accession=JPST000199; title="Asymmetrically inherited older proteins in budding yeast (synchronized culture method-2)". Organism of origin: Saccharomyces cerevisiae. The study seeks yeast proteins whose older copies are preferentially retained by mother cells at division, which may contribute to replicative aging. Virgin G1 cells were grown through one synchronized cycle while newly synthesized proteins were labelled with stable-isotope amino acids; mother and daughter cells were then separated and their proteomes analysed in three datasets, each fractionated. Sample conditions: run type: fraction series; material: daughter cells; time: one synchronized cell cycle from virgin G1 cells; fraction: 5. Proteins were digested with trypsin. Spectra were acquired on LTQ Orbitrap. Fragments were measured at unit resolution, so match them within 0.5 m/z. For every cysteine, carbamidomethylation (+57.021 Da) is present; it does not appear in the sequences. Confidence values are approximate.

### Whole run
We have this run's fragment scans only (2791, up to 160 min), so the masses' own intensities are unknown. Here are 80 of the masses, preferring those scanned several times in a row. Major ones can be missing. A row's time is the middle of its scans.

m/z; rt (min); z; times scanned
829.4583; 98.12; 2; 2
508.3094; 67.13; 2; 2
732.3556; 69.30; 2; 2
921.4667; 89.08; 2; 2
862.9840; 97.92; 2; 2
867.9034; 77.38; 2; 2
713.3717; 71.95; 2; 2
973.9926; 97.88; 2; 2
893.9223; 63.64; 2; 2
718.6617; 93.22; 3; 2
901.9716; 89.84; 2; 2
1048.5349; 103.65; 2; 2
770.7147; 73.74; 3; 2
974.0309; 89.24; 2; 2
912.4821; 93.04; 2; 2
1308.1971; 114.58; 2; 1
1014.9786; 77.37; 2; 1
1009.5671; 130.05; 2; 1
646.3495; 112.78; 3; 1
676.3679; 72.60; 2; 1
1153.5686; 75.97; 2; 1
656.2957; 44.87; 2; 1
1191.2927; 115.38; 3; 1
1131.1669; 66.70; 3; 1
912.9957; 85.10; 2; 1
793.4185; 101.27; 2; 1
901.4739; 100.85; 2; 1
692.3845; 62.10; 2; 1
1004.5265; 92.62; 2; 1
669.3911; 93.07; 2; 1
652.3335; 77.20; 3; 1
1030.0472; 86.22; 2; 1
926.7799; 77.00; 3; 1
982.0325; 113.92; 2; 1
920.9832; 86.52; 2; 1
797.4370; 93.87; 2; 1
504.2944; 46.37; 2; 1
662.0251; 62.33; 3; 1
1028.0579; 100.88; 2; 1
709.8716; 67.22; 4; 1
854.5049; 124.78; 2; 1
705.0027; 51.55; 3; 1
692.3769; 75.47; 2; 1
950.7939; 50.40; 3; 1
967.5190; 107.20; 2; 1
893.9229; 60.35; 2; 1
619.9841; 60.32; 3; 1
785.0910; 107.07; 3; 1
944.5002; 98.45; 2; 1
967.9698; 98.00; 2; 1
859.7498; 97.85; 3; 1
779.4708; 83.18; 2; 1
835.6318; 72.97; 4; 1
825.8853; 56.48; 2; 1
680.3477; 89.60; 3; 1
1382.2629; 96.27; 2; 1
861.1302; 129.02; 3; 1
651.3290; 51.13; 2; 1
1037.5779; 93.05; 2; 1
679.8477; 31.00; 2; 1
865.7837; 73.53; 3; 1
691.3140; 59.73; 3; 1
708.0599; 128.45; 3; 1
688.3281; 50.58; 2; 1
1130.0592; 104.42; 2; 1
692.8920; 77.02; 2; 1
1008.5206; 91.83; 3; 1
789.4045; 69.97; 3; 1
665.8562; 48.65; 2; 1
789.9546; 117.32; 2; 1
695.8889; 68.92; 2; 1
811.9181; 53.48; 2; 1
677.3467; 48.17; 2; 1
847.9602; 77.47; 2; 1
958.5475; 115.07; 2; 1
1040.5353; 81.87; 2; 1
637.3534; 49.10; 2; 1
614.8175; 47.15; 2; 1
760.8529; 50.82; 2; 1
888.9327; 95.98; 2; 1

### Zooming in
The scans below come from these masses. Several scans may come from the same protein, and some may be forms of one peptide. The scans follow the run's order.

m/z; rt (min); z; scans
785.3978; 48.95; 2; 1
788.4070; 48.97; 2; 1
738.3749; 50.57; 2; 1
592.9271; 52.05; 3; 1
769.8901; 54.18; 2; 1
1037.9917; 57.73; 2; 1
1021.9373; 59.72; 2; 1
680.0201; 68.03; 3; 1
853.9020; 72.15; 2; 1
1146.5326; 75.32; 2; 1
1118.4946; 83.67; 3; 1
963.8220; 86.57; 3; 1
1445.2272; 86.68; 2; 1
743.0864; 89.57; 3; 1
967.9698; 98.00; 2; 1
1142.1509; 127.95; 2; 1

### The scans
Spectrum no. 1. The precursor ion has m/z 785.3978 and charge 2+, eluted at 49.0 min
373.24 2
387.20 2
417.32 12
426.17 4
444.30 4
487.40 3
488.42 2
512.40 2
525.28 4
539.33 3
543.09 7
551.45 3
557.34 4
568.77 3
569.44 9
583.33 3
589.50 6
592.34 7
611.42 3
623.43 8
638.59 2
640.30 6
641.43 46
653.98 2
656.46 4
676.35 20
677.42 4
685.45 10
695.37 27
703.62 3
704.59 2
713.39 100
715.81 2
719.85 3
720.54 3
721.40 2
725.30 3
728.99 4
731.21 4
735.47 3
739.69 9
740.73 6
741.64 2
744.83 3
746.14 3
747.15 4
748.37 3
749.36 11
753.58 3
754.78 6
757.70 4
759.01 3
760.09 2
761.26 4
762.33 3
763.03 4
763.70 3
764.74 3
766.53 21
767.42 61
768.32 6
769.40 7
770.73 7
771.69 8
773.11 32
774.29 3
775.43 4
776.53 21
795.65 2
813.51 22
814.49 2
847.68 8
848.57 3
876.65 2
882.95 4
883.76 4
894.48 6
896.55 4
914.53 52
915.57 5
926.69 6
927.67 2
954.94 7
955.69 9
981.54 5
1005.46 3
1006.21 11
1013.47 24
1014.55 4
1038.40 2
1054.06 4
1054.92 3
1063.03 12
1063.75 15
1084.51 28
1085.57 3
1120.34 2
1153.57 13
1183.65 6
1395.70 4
Peak labels:
b4: 387.20
y3: 417.32
b6-H2O: 539.33
b6: 557.34
y5: 589.50
b7: 656.46
y6: 676.35
y6 M+1: 677.42
y13++: 685.45
p-H2O++: 776.53
y7: 813.51
y7 M+1: 814.49
b9: 894.48
y8: 914.53
y8 M+1: 915.57
b10: 981.54
y9: 1013.47
y9 M+1: 1014.55
b11: 1038.40
y10: 1084.51
y10 M+1: 1085.57
b12: 1153.57
y11: 1183.65
b14: 1395.70
Possible sequences:
1. ISGEVAVTHSGDLER: 0.99

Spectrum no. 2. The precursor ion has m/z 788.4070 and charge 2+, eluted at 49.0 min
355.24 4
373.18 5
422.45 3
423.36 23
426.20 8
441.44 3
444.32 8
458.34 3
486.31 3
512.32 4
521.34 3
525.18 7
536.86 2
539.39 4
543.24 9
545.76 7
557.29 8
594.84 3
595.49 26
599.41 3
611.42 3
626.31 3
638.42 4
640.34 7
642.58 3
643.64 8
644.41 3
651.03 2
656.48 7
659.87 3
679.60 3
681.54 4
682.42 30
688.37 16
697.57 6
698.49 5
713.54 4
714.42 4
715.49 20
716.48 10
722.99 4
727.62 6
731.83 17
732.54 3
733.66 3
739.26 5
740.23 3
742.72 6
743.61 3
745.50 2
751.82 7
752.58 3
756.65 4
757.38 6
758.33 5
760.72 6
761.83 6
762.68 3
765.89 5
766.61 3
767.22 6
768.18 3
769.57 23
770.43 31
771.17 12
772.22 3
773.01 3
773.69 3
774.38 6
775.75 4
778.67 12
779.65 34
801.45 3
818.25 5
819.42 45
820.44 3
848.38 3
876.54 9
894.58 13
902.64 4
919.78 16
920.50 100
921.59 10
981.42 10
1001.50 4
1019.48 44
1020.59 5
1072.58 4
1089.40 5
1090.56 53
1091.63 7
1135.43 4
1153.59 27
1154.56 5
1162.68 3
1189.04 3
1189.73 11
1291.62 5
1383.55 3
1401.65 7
Relative to scan 1, the neutral mass is about 6.02 Da heavier. Recurring here: scan 1's b6, b7, b9, b10 and b12. Moved by the same mass: that scan's y3 to 423.36, y6 to 682.42, y7 to 819.42, y8 to 920.50, y9 to 1019.48.
Peak labels:
y3: 423.36
a5: 458.34
b5: 486.31
y4-NH3: 521.34
b6-H2O: 539.39
b6: 557.29
y5 or y11++: 595.49
b7-H2O: 638.42
b7: 656.48
y6: 682.42
y13++: 688.37
y14++: 731.83
b8: 757.38
p-H2O++: 779.65
y7-H2O: 801.45
y7: 819.42
y7 M+1: 820.44
b9-H2O: 876.54
b9: 894.58
y8: 920.50
y8 M+1: 921.59
b10: 981.42
y9: 1019.48
y10-H2O: 1072.58
y10: 1090.56
y10 M+1: 1091.63
b12: 1153.59
b12 M+1: 1154.56
y11: 1189.73
Possible sequences:
1. ISGEVAVTHSGDLER[+6.0201]: 0.99

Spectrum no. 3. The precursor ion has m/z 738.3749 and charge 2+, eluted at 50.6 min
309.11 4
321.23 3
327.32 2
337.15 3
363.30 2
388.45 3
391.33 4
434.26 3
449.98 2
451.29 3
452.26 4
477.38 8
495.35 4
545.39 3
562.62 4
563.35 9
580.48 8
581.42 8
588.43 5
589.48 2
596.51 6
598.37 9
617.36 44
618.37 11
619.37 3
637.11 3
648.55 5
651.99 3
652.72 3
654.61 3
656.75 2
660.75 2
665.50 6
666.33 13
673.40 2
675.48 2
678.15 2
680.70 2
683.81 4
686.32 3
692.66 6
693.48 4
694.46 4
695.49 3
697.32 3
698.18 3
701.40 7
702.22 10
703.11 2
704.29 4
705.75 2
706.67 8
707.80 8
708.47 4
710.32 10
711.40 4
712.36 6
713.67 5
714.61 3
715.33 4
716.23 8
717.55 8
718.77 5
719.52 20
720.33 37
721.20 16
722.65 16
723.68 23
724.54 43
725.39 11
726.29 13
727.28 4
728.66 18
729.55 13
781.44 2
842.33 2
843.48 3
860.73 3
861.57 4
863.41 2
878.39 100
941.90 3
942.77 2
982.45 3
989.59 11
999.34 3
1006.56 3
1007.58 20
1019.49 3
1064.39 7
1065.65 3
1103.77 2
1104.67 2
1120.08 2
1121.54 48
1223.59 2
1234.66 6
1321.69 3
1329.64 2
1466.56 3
Peak labels:
b4-H2O: 337.15
b5-H2O: 451.29
b5-NH3: 452.26
y5: 596.51
b6: 598.37
y6: 710.32
y6 M+1: 711.40
y7: 781.44
b9-NH3: 863.41
y8: 878.39
y9-H2O: 989.59
y9: 1007.58
y10: 1121.54
y11: 1234.66
y12: 1321.69
Possible sequences:
1. GPSINEPANLNSEK[+6.0201]: 0.99

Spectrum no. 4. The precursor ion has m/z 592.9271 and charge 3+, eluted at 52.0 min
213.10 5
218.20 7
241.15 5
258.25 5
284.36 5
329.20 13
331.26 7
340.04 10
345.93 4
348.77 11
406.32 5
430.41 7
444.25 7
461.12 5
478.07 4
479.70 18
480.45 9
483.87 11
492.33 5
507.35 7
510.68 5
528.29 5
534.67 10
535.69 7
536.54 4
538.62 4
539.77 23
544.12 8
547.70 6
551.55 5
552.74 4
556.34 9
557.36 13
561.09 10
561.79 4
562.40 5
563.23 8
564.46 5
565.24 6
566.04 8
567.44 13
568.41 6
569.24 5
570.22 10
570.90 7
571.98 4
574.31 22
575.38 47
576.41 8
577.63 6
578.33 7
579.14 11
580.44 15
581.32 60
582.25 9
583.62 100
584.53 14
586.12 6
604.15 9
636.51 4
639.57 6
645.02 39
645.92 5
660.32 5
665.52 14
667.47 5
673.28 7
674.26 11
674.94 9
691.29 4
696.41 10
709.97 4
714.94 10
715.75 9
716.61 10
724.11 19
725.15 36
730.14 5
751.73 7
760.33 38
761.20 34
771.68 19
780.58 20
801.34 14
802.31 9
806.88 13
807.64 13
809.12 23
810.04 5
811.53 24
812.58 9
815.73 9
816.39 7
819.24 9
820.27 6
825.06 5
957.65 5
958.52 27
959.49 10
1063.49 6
Peak labels:
y2: 218.20
b2: 258.25
b3: 329.20
y3: 331.26
y6++: 348.77
y7++: 406.32
y4: 430.41
y8++: 479.70
b8++ or y12+++: 483.87
y14+++: 539.77
y9++: 544.12
y5: 567.44
y5 M+1: 568.41
b5: 604.15
y11++: 645.02
b11-H2O++: 665.52
b6-H2O: 673.28
b11++: 674.26
b6: 691.29
y6: 696.41
b12-H2O++: 714.94
b12++: 724.11
y12++: 725.15
y13++: 760.33
b13++: 780.58
b7-H2O: 801.34
b7-H2O M+1: 802.31
y14++: 809.12
y7: 811.53
y7 M+1: 812.58
b7: 819.24
b7 M+1: 820.27
y8: 958.52
y8 M+1: 959.49
Possible sequences:
1. CPACDSQFDEHVIAK: 0.99

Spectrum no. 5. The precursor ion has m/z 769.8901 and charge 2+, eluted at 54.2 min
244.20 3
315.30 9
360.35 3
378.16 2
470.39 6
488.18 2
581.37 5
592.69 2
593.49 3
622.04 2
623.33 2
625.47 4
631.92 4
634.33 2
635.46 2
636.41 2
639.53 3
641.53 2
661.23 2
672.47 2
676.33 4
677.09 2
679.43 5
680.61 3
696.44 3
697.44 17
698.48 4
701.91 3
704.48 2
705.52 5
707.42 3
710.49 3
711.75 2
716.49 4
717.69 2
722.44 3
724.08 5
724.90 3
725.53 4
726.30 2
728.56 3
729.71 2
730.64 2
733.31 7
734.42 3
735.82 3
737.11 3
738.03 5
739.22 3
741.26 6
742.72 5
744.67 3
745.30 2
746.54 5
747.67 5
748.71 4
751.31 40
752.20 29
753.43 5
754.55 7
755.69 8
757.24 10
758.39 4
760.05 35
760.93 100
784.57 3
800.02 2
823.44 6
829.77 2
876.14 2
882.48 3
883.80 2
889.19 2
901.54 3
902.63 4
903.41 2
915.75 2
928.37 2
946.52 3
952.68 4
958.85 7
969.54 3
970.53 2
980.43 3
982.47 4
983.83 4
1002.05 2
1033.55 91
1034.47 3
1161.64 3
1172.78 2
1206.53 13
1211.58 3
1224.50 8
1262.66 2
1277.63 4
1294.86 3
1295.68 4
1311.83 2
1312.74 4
Peak labels:
y2: 244.20
y3: 315.30
y5: 593.49
b6: 716.49
y6: 722.44
p-H2O++: 760.93
y7: 823.44
b8: 946.52
y9: 1033.55
y9 M+1: 1034.47
y10: 1161.64
b10-H2O: 1206.53
b10: 1224.50
y11: 1262.66
b11-H2O: 1277.63
b11: 1295.68
Possible sequences:
1. EFTKPITEYDAPK: 0.99

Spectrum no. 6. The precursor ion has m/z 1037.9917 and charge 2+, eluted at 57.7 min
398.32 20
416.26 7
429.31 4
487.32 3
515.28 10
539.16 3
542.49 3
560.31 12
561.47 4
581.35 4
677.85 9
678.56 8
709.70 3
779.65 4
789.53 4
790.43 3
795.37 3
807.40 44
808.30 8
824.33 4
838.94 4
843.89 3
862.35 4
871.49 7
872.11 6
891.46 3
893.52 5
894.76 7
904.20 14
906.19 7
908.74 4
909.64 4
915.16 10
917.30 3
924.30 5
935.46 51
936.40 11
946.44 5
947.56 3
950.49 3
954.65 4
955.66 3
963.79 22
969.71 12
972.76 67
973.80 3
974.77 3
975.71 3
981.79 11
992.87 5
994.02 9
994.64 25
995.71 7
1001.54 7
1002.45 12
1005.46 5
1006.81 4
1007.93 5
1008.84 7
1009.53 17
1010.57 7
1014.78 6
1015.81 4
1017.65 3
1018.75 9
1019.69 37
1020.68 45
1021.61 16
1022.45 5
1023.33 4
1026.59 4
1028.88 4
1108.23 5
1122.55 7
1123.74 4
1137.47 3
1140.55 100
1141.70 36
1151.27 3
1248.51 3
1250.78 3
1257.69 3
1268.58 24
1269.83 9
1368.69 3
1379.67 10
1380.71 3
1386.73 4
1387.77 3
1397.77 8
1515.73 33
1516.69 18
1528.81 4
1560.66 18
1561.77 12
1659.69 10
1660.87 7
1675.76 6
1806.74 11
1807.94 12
Peak labels:
b3: 416.26
a4: 487.32
b4: 515.28
y5: 560.31
y5 M+1: 561.47
b6: 807.40
b6 M+1: 808.30
y15++: 904.20
b15++: 915.16
b7: 935.46
b7 M+1: 936.40
y8: 946.44
y8 M+1: 947.56
y16++: 969.71
b16++: 972.76
y10-H2O: 1122.55
y10-H2O M+1: 1123.74
y10: 1140.55
y10 M+1: 1141.70
b10: 1257.69
y11: 1268.58
b11-H2O: 1368.69
y12-H2O: 1379.67
b11: 1386.73
b11 M+1: 1387.77
y12: 1397.77
b12: 1515.73
b12 M+1: 1516.69
y13: 1560.66
y13 M+1: 1561.77
y14: 1659.69
y14 M+1: 1660.87
y15: 1806.74
Possible sequences:
1. HMFVYEKPPKEEPESDI: 0.99

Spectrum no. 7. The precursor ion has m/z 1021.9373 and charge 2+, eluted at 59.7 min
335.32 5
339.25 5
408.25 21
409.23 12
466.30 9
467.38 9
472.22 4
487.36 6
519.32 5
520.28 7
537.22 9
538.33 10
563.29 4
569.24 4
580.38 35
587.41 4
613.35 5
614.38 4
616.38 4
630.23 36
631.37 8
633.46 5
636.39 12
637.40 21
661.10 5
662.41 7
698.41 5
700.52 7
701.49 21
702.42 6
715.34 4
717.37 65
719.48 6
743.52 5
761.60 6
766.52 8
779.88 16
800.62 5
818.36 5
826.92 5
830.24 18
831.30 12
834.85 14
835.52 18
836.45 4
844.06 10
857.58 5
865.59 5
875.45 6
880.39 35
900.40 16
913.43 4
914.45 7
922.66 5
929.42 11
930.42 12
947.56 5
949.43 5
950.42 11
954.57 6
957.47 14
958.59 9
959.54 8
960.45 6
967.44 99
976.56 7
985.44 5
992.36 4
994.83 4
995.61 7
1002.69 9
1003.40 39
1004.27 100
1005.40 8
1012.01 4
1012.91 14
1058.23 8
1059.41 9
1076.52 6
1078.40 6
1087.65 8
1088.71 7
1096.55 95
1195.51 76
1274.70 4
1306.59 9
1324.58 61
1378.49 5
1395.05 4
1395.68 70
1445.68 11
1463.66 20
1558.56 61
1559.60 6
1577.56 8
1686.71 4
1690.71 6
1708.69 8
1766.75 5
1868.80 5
Peak labels:
y2: 335.32
b3-H2O: 339.25
y3: 466.30
y4-NH3: 563.29
y4: 580.38
b5-H2O: 630.23
y11++: 698.41
b6-H2O: 701.49
y5: 717.37
b6: 719.48
y12++: 779.88
y13-H2O++: 834.85
y13++: 844.06
y6: 880.39
y14++: 900.40
b8-H2O: 929.42
b8-NH3: 930.42
b8: 947.56
y7-H2O: 949.43
y7-NH3: 950.42
y15++: 957.47
y7: 967.44
p-H2O++: 1012.91
b9-NH3: 1059.41
b9: 1076.52
y8-H2O: 1078.40
y8: 1096.55
y9: 1195.51
y10-H2O: 1306.59
y10: 1324.58
y11-NH3: 1378.49
y11: 1395.68
b12-H2O: 1445.68
b12: 1463.66
y12: 1558.56
y12 M+1: 1559.60
y13: 1686.71
b14-H2O: 1690.71
b14: 1708.69
b15: 1868.80
Possible sequences:
1. ENIQYAEVESYHNMCR: 0.99

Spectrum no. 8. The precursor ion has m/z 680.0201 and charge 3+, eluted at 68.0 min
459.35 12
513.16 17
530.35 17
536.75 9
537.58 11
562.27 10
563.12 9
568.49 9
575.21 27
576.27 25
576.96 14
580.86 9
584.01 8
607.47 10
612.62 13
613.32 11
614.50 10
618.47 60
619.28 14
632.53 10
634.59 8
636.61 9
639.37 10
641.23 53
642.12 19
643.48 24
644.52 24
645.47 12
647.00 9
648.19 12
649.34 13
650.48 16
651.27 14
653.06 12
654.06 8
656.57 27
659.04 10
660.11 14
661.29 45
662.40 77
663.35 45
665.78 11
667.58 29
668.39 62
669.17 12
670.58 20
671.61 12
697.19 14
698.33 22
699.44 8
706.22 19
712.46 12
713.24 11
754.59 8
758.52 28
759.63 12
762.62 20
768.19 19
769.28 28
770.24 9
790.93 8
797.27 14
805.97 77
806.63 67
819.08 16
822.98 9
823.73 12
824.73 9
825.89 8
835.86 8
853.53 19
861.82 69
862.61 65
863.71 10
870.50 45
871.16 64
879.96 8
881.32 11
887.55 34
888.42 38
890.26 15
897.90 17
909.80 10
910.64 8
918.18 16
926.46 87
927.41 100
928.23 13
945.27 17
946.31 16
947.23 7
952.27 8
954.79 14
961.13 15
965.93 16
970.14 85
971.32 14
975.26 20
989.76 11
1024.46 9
Peak labels:
y4: 459.35
y5: 530.35
y16+++: 618.47
b11++ or y11++: 641.23
y6: 643.48
b12++: 698.33
y12++: 706.22
y7: 758.52
y7 M+1: 759.63
y13++: 762.62
y14++: 805.97
y15++: 870.50
y8: 887.55
b16++: 890.26
y16++: 927.41
y9: 1024.46
Possible sequences:
1. ANLESLEKEHEDLAAQLK: 0.99

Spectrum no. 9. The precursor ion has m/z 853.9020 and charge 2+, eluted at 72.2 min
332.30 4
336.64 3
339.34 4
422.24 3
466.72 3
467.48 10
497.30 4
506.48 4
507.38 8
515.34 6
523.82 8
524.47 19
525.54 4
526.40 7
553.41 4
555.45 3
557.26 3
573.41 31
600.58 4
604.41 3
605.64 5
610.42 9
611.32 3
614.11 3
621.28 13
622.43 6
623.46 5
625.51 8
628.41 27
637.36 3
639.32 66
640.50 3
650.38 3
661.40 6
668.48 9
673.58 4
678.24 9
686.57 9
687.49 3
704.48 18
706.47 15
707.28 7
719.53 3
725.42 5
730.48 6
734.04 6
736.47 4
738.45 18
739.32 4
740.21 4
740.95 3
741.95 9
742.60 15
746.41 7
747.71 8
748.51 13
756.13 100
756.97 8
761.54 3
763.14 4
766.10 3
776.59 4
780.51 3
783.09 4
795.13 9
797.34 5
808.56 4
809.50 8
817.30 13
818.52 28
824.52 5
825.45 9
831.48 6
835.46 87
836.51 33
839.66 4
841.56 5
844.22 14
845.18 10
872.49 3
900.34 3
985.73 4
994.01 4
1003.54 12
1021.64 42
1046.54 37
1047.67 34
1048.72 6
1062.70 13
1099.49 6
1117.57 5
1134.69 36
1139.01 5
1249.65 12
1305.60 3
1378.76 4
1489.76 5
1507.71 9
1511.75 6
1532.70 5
Peak labels:
y5 or b5: 573.41
y10++: 625.51
b6-H2O: 668.48
b6: 686.57
y6: 704.48
y13-H2O++: 809.50
y7-NH3 or y13++: 818.52
y7: 835.46
y7 M+1: 836.51
b7: 872.49
b8: 1003.54
y8: 1021.64
y9: 1134.69
y10: 1249.65
b11: 1305.60
y11: 1378.76
y12-H2O: 1489.76
y12: 1507.71
Possible sequences:
1. AKEEDIWMMGNINR: 0.99

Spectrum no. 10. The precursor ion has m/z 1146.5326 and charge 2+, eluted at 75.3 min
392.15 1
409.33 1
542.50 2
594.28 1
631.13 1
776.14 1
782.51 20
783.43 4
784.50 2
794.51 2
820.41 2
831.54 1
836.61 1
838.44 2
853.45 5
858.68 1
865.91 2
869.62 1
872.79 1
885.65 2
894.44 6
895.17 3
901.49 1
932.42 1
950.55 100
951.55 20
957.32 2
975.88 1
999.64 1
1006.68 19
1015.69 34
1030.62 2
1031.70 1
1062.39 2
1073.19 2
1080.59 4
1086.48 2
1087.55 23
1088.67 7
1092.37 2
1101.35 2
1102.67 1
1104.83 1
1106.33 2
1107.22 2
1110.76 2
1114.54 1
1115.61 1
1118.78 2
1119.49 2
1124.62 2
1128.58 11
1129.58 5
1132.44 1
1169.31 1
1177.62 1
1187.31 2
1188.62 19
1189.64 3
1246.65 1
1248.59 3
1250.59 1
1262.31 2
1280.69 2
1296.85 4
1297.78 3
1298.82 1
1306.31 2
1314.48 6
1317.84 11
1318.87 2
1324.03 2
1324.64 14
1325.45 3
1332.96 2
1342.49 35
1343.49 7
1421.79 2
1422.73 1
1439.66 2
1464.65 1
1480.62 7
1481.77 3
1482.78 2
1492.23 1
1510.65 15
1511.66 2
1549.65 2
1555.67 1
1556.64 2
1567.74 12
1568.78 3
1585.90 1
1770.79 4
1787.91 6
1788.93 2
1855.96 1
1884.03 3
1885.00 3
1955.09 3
Peak labels:
y6: 782.51
y6 M+1: 783.43
y7: 853.45
y14++: 865.91
y15++: 894.44
y8: 950.55
y8 M+1: 951.55
y17-H2O++: 1006.68
y17++: 1015.69
y9: 1087.55
y9 M+1: 1088.67
y10: 1188.62
y10 M+1: 1189.64
a11: 1314.48
y11: 1317.84
y11 M+1: 1318.87
b11-H2O: 1324.64
b11-H2O M+1: 1325.45
b11: 1342.49
b11 M+1: 1343.49
y12: 1480.62
y12 M+1: 1481.77
b13: 1510.65
b13 M+1: 1511.66
y13: 1567.74
y13 M+1: 1568.78
y15: 1787.91
y15 M+1: 1788.93
Possible sequences:
1. FDEIGYSYETHPAPYIAYR: 0.99

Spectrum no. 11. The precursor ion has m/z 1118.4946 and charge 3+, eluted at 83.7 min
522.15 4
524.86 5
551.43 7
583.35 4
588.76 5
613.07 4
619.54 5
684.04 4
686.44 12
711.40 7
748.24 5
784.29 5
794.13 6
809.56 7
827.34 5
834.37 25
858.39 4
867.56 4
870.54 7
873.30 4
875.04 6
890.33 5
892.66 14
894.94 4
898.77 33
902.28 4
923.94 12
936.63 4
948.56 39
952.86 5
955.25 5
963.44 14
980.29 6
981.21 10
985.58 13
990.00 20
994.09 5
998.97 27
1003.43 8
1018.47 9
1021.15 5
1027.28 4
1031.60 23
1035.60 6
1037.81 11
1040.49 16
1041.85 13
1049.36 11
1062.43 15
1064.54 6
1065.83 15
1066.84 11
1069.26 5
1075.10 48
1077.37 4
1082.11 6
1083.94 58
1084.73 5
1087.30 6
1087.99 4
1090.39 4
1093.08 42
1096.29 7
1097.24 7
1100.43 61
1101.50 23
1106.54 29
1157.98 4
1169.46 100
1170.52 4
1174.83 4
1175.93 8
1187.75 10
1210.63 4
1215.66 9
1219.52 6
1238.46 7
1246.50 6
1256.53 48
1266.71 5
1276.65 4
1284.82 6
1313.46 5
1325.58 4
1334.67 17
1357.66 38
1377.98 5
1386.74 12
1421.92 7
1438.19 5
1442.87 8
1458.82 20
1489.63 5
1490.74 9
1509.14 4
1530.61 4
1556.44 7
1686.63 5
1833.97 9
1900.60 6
Peak labels:
y5: 686.44
b12++: 711.40
b14++: 834.37
b15++ or y7: 898.77
b16++: 948.56
y8: 985.58
b17-H2O++: 990.00
b17++: 998.97
y18++: 1035.60
b18-H2O++: 1040.49
b18++: 1049.36
b19++: 1093.08
y10: 1169.46
y10 M+1: 1170.52
y11: 1256.53
y12: 1357.66
y24++: 1386.74
y13: 1458.82
y27++: 1556.44
y16: 1833.97
Possible sequences:
1. NQSDHSNWDSIHVFEVTTSPSSPDSFNYR: 0.99

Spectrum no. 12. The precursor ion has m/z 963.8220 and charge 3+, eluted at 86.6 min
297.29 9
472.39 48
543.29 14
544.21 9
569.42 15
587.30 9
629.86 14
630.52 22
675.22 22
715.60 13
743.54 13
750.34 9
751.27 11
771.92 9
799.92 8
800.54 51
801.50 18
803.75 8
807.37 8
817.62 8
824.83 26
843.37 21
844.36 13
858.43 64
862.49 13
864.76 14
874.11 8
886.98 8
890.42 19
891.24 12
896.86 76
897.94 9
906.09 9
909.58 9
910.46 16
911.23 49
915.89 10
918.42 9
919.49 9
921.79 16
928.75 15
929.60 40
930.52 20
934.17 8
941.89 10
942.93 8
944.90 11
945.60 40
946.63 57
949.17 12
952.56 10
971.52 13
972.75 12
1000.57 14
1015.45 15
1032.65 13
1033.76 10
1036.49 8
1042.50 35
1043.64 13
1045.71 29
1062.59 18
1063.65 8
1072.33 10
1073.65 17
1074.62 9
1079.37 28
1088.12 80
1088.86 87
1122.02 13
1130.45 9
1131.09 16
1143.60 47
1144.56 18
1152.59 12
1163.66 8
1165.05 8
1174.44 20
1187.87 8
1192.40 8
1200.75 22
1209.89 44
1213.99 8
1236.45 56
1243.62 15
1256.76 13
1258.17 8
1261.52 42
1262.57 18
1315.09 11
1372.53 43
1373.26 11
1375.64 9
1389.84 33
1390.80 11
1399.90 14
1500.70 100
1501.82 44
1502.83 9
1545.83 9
Peak labels:
y4: 472.39
y5: 543.29
b6: 587.30
y6: 630.52
b7: 715.60
y7: 743.54
y14++: 751.27
y8: 800.54
y8 M+1: 801.50
b16++: 817.62
y25+++: 858.43
b17++: 874.11
y26+++: 896.86
y9: 929.60
y9 M+1: 930.52
y18++: 952.56
y10: 1042.50
y10 M+1: 1043.64
b20++: 1045.71
b11: 1073.65
b11 M+1: 1074.62
y21++: 1088.12
b12 or b22++: 1130.45
y11: 1143.60
y11 M+1: 1144.56
y22++: 1152.59
b23-H2O++: 1165.05
b23++: 1174.44
y23++: 1187.87
b24++: 1209.89
y24++: 1236.45
b13-H2O: 1243.62
y12: 1256.76
b25++: 1258.17
b13: 1261.52
b13 M+1: 1262.57
b26++: 1315.09
b27++: 1372.53
b14: 1389.84
b14 M+1: 1390.80
y14: 1500.70
y14 M+1: 1501.82
Possible sequences:
1. SDDTPAKPSSSGMKPFLTLEGISAPLDK: 0.99

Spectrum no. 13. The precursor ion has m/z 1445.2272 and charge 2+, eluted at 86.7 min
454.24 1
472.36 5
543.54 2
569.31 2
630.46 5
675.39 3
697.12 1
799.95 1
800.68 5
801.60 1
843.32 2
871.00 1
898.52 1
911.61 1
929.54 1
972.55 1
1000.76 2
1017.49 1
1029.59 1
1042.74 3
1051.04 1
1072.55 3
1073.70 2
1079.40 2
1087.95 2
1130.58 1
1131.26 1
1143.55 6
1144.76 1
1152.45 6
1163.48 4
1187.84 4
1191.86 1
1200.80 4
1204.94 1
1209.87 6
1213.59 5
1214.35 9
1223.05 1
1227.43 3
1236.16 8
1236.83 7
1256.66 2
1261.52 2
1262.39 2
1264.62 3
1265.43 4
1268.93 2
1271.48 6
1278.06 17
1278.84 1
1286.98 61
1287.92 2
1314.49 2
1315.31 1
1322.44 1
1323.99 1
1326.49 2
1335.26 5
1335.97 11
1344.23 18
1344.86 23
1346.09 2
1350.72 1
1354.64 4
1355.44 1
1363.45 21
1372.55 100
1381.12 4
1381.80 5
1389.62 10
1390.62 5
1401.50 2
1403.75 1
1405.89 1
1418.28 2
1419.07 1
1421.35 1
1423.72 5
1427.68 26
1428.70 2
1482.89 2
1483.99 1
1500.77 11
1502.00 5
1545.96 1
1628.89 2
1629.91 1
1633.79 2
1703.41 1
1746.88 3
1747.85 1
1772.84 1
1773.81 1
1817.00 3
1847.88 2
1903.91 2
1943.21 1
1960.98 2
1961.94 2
Same neutral mass as scan 12, at another charge and at about the same time. The peaks in common include that scan's y6, y8, y10, y11, y14, y22++, y23++ and y24++.
Peak labels:
y4: 472.36
b6-H2O: 569.31
y6: 630.46
y8: 800.68
y8 M+1: 801.60
y10: 1042.74
y11: 1143.55
y22++: 1152.45
y23++: 1187.84
y24++: 1236.16
b13: 1261.52
b13 M+1: 1262.39
y25-H2O++: 1278.06
y25++: 1286.98
y26-H2O++: 1335.26
y26++: 1344.23
b27-H2O++: 1363.45
b27++ or b14-NH3: 1372.55
b14: 1389.62
b14 M+1: 1390.62
y14: 1500.77
b16: 1633.79
b17: 1746.88
b17 M+1: 1747.85
y17: 1817.00
Possible sequences:
1. SDDTPAKPSSSGMKPFLTLEGISAPLDK: 0.99

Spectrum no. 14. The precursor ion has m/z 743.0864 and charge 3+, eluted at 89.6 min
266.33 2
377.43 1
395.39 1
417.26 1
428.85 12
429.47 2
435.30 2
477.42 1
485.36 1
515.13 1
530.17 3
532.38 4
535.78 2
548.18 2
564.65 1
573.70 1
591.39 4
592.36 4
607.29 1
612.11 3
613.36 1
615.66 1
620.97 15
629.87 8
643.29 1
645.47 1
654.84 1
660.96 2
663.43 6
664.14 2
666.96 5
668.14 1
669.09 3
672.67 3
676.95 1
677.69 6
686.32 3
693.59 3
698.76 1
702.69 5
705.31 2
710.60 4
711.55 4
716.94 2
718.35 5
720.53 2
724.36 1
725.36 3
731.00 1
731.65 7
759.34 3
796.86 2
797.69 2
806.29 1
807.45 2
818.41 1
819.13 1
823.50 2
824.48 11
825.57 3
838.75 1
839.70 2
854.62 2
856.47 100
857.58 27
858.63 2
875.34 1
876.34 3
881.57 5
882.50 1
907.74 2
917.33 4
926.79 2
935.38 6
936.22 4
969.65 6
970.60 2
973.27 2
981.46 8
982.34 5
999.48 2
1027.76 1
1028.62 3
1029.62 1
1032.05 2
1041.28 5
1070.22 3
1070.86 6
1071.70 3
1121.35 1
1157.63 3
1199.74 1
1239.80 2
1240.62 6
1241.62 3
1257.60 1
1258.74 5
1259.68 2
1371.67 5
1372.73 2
Peak labels:
y8++ or b8++: 428.85
b12-H2O++ or y12-H2O++: 620.97
b7-H2O: 725.36
y15++: 807.45
y8 or b8: 856.47
y17++: 907.74
y11: 1157.63
Possible sequences:
1. AIQTISELLTTSLTAADIRIP: 0.70

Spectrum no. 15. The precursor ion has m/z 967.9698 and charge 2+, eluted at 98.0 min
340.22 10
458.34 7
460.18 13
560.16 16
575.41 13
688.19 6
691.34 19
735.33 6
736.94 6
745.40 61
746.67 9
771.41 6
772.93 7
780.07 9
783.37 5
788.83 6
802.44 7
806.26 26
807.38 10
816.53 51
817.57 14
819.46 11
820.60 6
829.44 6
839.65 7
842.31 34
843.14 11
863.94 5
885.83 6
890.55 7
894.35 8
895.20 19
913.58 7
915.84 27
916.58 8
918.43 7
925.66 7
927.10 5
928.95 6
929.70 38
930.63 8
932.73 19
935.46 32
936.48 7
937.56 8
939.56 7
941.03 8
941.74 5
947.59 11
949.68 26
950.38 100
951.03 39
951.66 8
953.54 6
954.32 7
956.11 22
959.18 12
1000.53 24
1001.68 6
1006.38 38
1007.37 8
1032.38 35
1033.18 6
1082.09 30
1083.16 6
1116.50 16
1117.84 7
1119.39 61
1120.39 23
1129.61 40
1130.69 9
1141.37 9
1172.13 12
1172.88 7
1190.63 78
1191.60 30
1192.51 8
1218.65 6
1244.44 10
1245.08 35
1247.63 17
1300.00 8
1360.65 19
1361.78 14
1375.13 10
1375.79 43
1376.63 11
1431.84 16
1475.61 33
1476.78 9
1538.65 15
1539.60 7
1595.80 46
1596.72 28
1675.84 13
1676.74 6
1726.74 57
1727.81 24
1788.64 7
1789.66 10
Peak labels:
b3: 340.22
y4: 460.18
b5: 560.16
y5: 575.41
b6: 691.34
y7: 745.40
b7: 806.26
b7 M+1: 807.38
y8: 816.53
y8 M+1: 817.57
y16++: 863.94
b17++: 895.20
y9: 929.70
y9 M+1: 930.63
y17++: 932.73
b8: 935.46
b8 M+1: 936.48
p-H2O++: 959.18
y10: 1000.53
y10 M+1: 1001.68
b9: 1006.38
b9 M+1: 1007.37
b10: 1119.39
b10 M+1: 1120.39
y11: 1129.61
y11 M+1: 1130.69
b11: 1190.63
b11 M+1: 1191.60
y12: 1244.44
b12: 1247.63
b13: 1360.65
b13 M+1: 1361.78
y13: 1375.79
y13 M+1: 1376.63
b14: 1475.61
b14 M+1: 1476.78
y14: 1538.65
y14 M+1: 1539.60
y15: 1595.80
y15 M+1: 1596.72
b16: 1675.84
b16 M+1: 1676.74
y16: 1726.74
y16 M+1: 1727.81
b17: 1788.64
b17 M+1: 1789.66
Possible sequences:
1. AHMGYMDEALAGLDTVIK: 0.99

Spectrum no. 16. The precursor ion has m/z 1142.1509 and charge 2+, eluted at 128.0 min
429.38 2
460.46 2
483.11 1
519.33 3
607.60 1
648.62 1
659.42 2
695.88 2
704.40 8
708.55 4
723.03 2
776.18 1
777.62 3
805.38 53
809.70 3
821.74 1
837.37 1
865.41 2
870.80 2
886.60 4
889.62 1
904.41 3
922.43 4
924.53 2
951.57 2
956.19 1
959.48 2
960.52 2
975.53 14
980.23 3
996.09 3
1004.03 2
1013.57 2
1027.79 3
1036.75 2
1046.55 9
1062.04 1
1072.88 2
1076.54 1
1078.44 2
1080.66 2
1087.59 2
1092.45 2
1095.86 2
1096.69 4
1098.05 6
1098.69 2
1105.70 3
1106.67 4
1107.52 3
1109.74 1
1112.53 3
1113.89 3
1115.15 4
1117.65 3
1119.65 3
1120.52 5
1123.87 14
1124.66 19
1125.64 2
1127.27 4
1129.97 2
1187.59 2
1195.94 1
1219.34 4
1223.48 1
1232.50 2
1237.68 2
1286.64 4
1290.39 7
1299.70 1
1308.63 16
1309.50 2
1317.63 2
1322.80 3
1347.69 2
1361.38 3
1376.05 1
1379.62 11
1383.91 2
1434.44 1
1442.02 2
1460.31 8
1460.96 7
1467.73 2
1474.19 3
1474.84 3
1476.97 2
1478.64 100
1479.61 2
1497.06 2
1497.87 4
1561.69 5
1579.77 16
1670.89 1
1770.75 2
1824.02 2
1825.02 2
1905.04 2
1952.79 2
Peak labels:
y6: 704.40
y7: 805.38
b11: 922.43
y9: 975.53
y10: 1046.55
b13-H2O: 1120.52
b14: 1237.68
b15: 1308.63
b15 M+1: 1309.50
b16: 1379.62
y14: 1474.84
b17: 1478.64
b17 M+1: 1479.61
b18-H2O: 1561.69
b18: 1579.77
b20: 1824.02
b20 M+1: 1825.02
b21: 1952.79
Possible sequences:
1. GVIAGLGAGLLESVAAVTPFEAIK: 0.99

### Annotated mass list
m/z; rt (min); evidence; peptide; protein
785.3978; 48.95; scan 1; ISGEVAVTHSGDLER; RTT107
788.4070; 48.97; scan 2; ISGEVAVTHSGDLER[+6.0201]; RTT107
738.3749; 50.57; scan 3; GPSINEPANLNSEK[+6.0201]; SFB2
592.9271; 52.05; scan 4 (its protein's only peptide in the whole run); CPACDSQFDEHVIAK; TFB4 (rests on one peptide)
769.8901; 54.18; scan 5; EFTKPITEYDAPK; RTT107
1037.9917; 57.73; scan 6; HMFVYEKPPKEEPESDI; TIM54
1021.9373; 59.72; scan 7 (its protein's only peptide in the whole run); ENIQYAEVESYHNMCR; KTR4 (rests on one peptide)
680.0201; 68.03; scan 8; ANLESLEKEHEDLAAQLK; USO1
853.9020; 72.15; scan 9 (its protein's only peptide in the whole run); AKEEDIWMMGNINR; TSR3 (rests on one peptide)
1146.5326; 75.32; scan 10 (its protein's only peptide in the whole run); FDEIGYSYETHPAPYIAYR; PMT4 (rests on one peptide)
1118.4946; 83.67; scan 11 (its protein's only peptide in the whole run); NQSDHSNWDSIHVFEVTTSPSSPDSFNYR; CAP2 (rests on one peptide)
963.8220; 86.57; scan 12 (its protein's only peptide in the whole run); SDDTPAKPSSSGMKPFLTLEGISAPLDK; LEU1 (rests on one peptide)
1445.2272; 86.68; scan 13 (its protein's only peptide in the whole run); SDDTPAKPSSSGMKPFLTLEGISAPLDK; LEU1 (rests on one peptide)
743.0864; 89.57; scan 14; AIQTISELLTTSLTAADIRIP (uncertain); USO1, if the peptide is right
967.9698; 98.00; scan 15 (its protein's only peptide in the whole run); AHMGYMDEALAGLDTVIK; SKI3 (rests on one peptide)
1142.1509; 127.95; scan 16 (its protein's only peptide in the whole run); GVIAGLGAGLLESVAAVTPFEAIK; CTP1 (rests on one peptide)

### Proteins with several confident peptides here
- Scans 1, 2 and 5: 2 peptides of Regulator of Ty1 transposition protein 107 (RTT107, P38850). These scans cover residues 551-565 and 613-625 of its 1070 residues.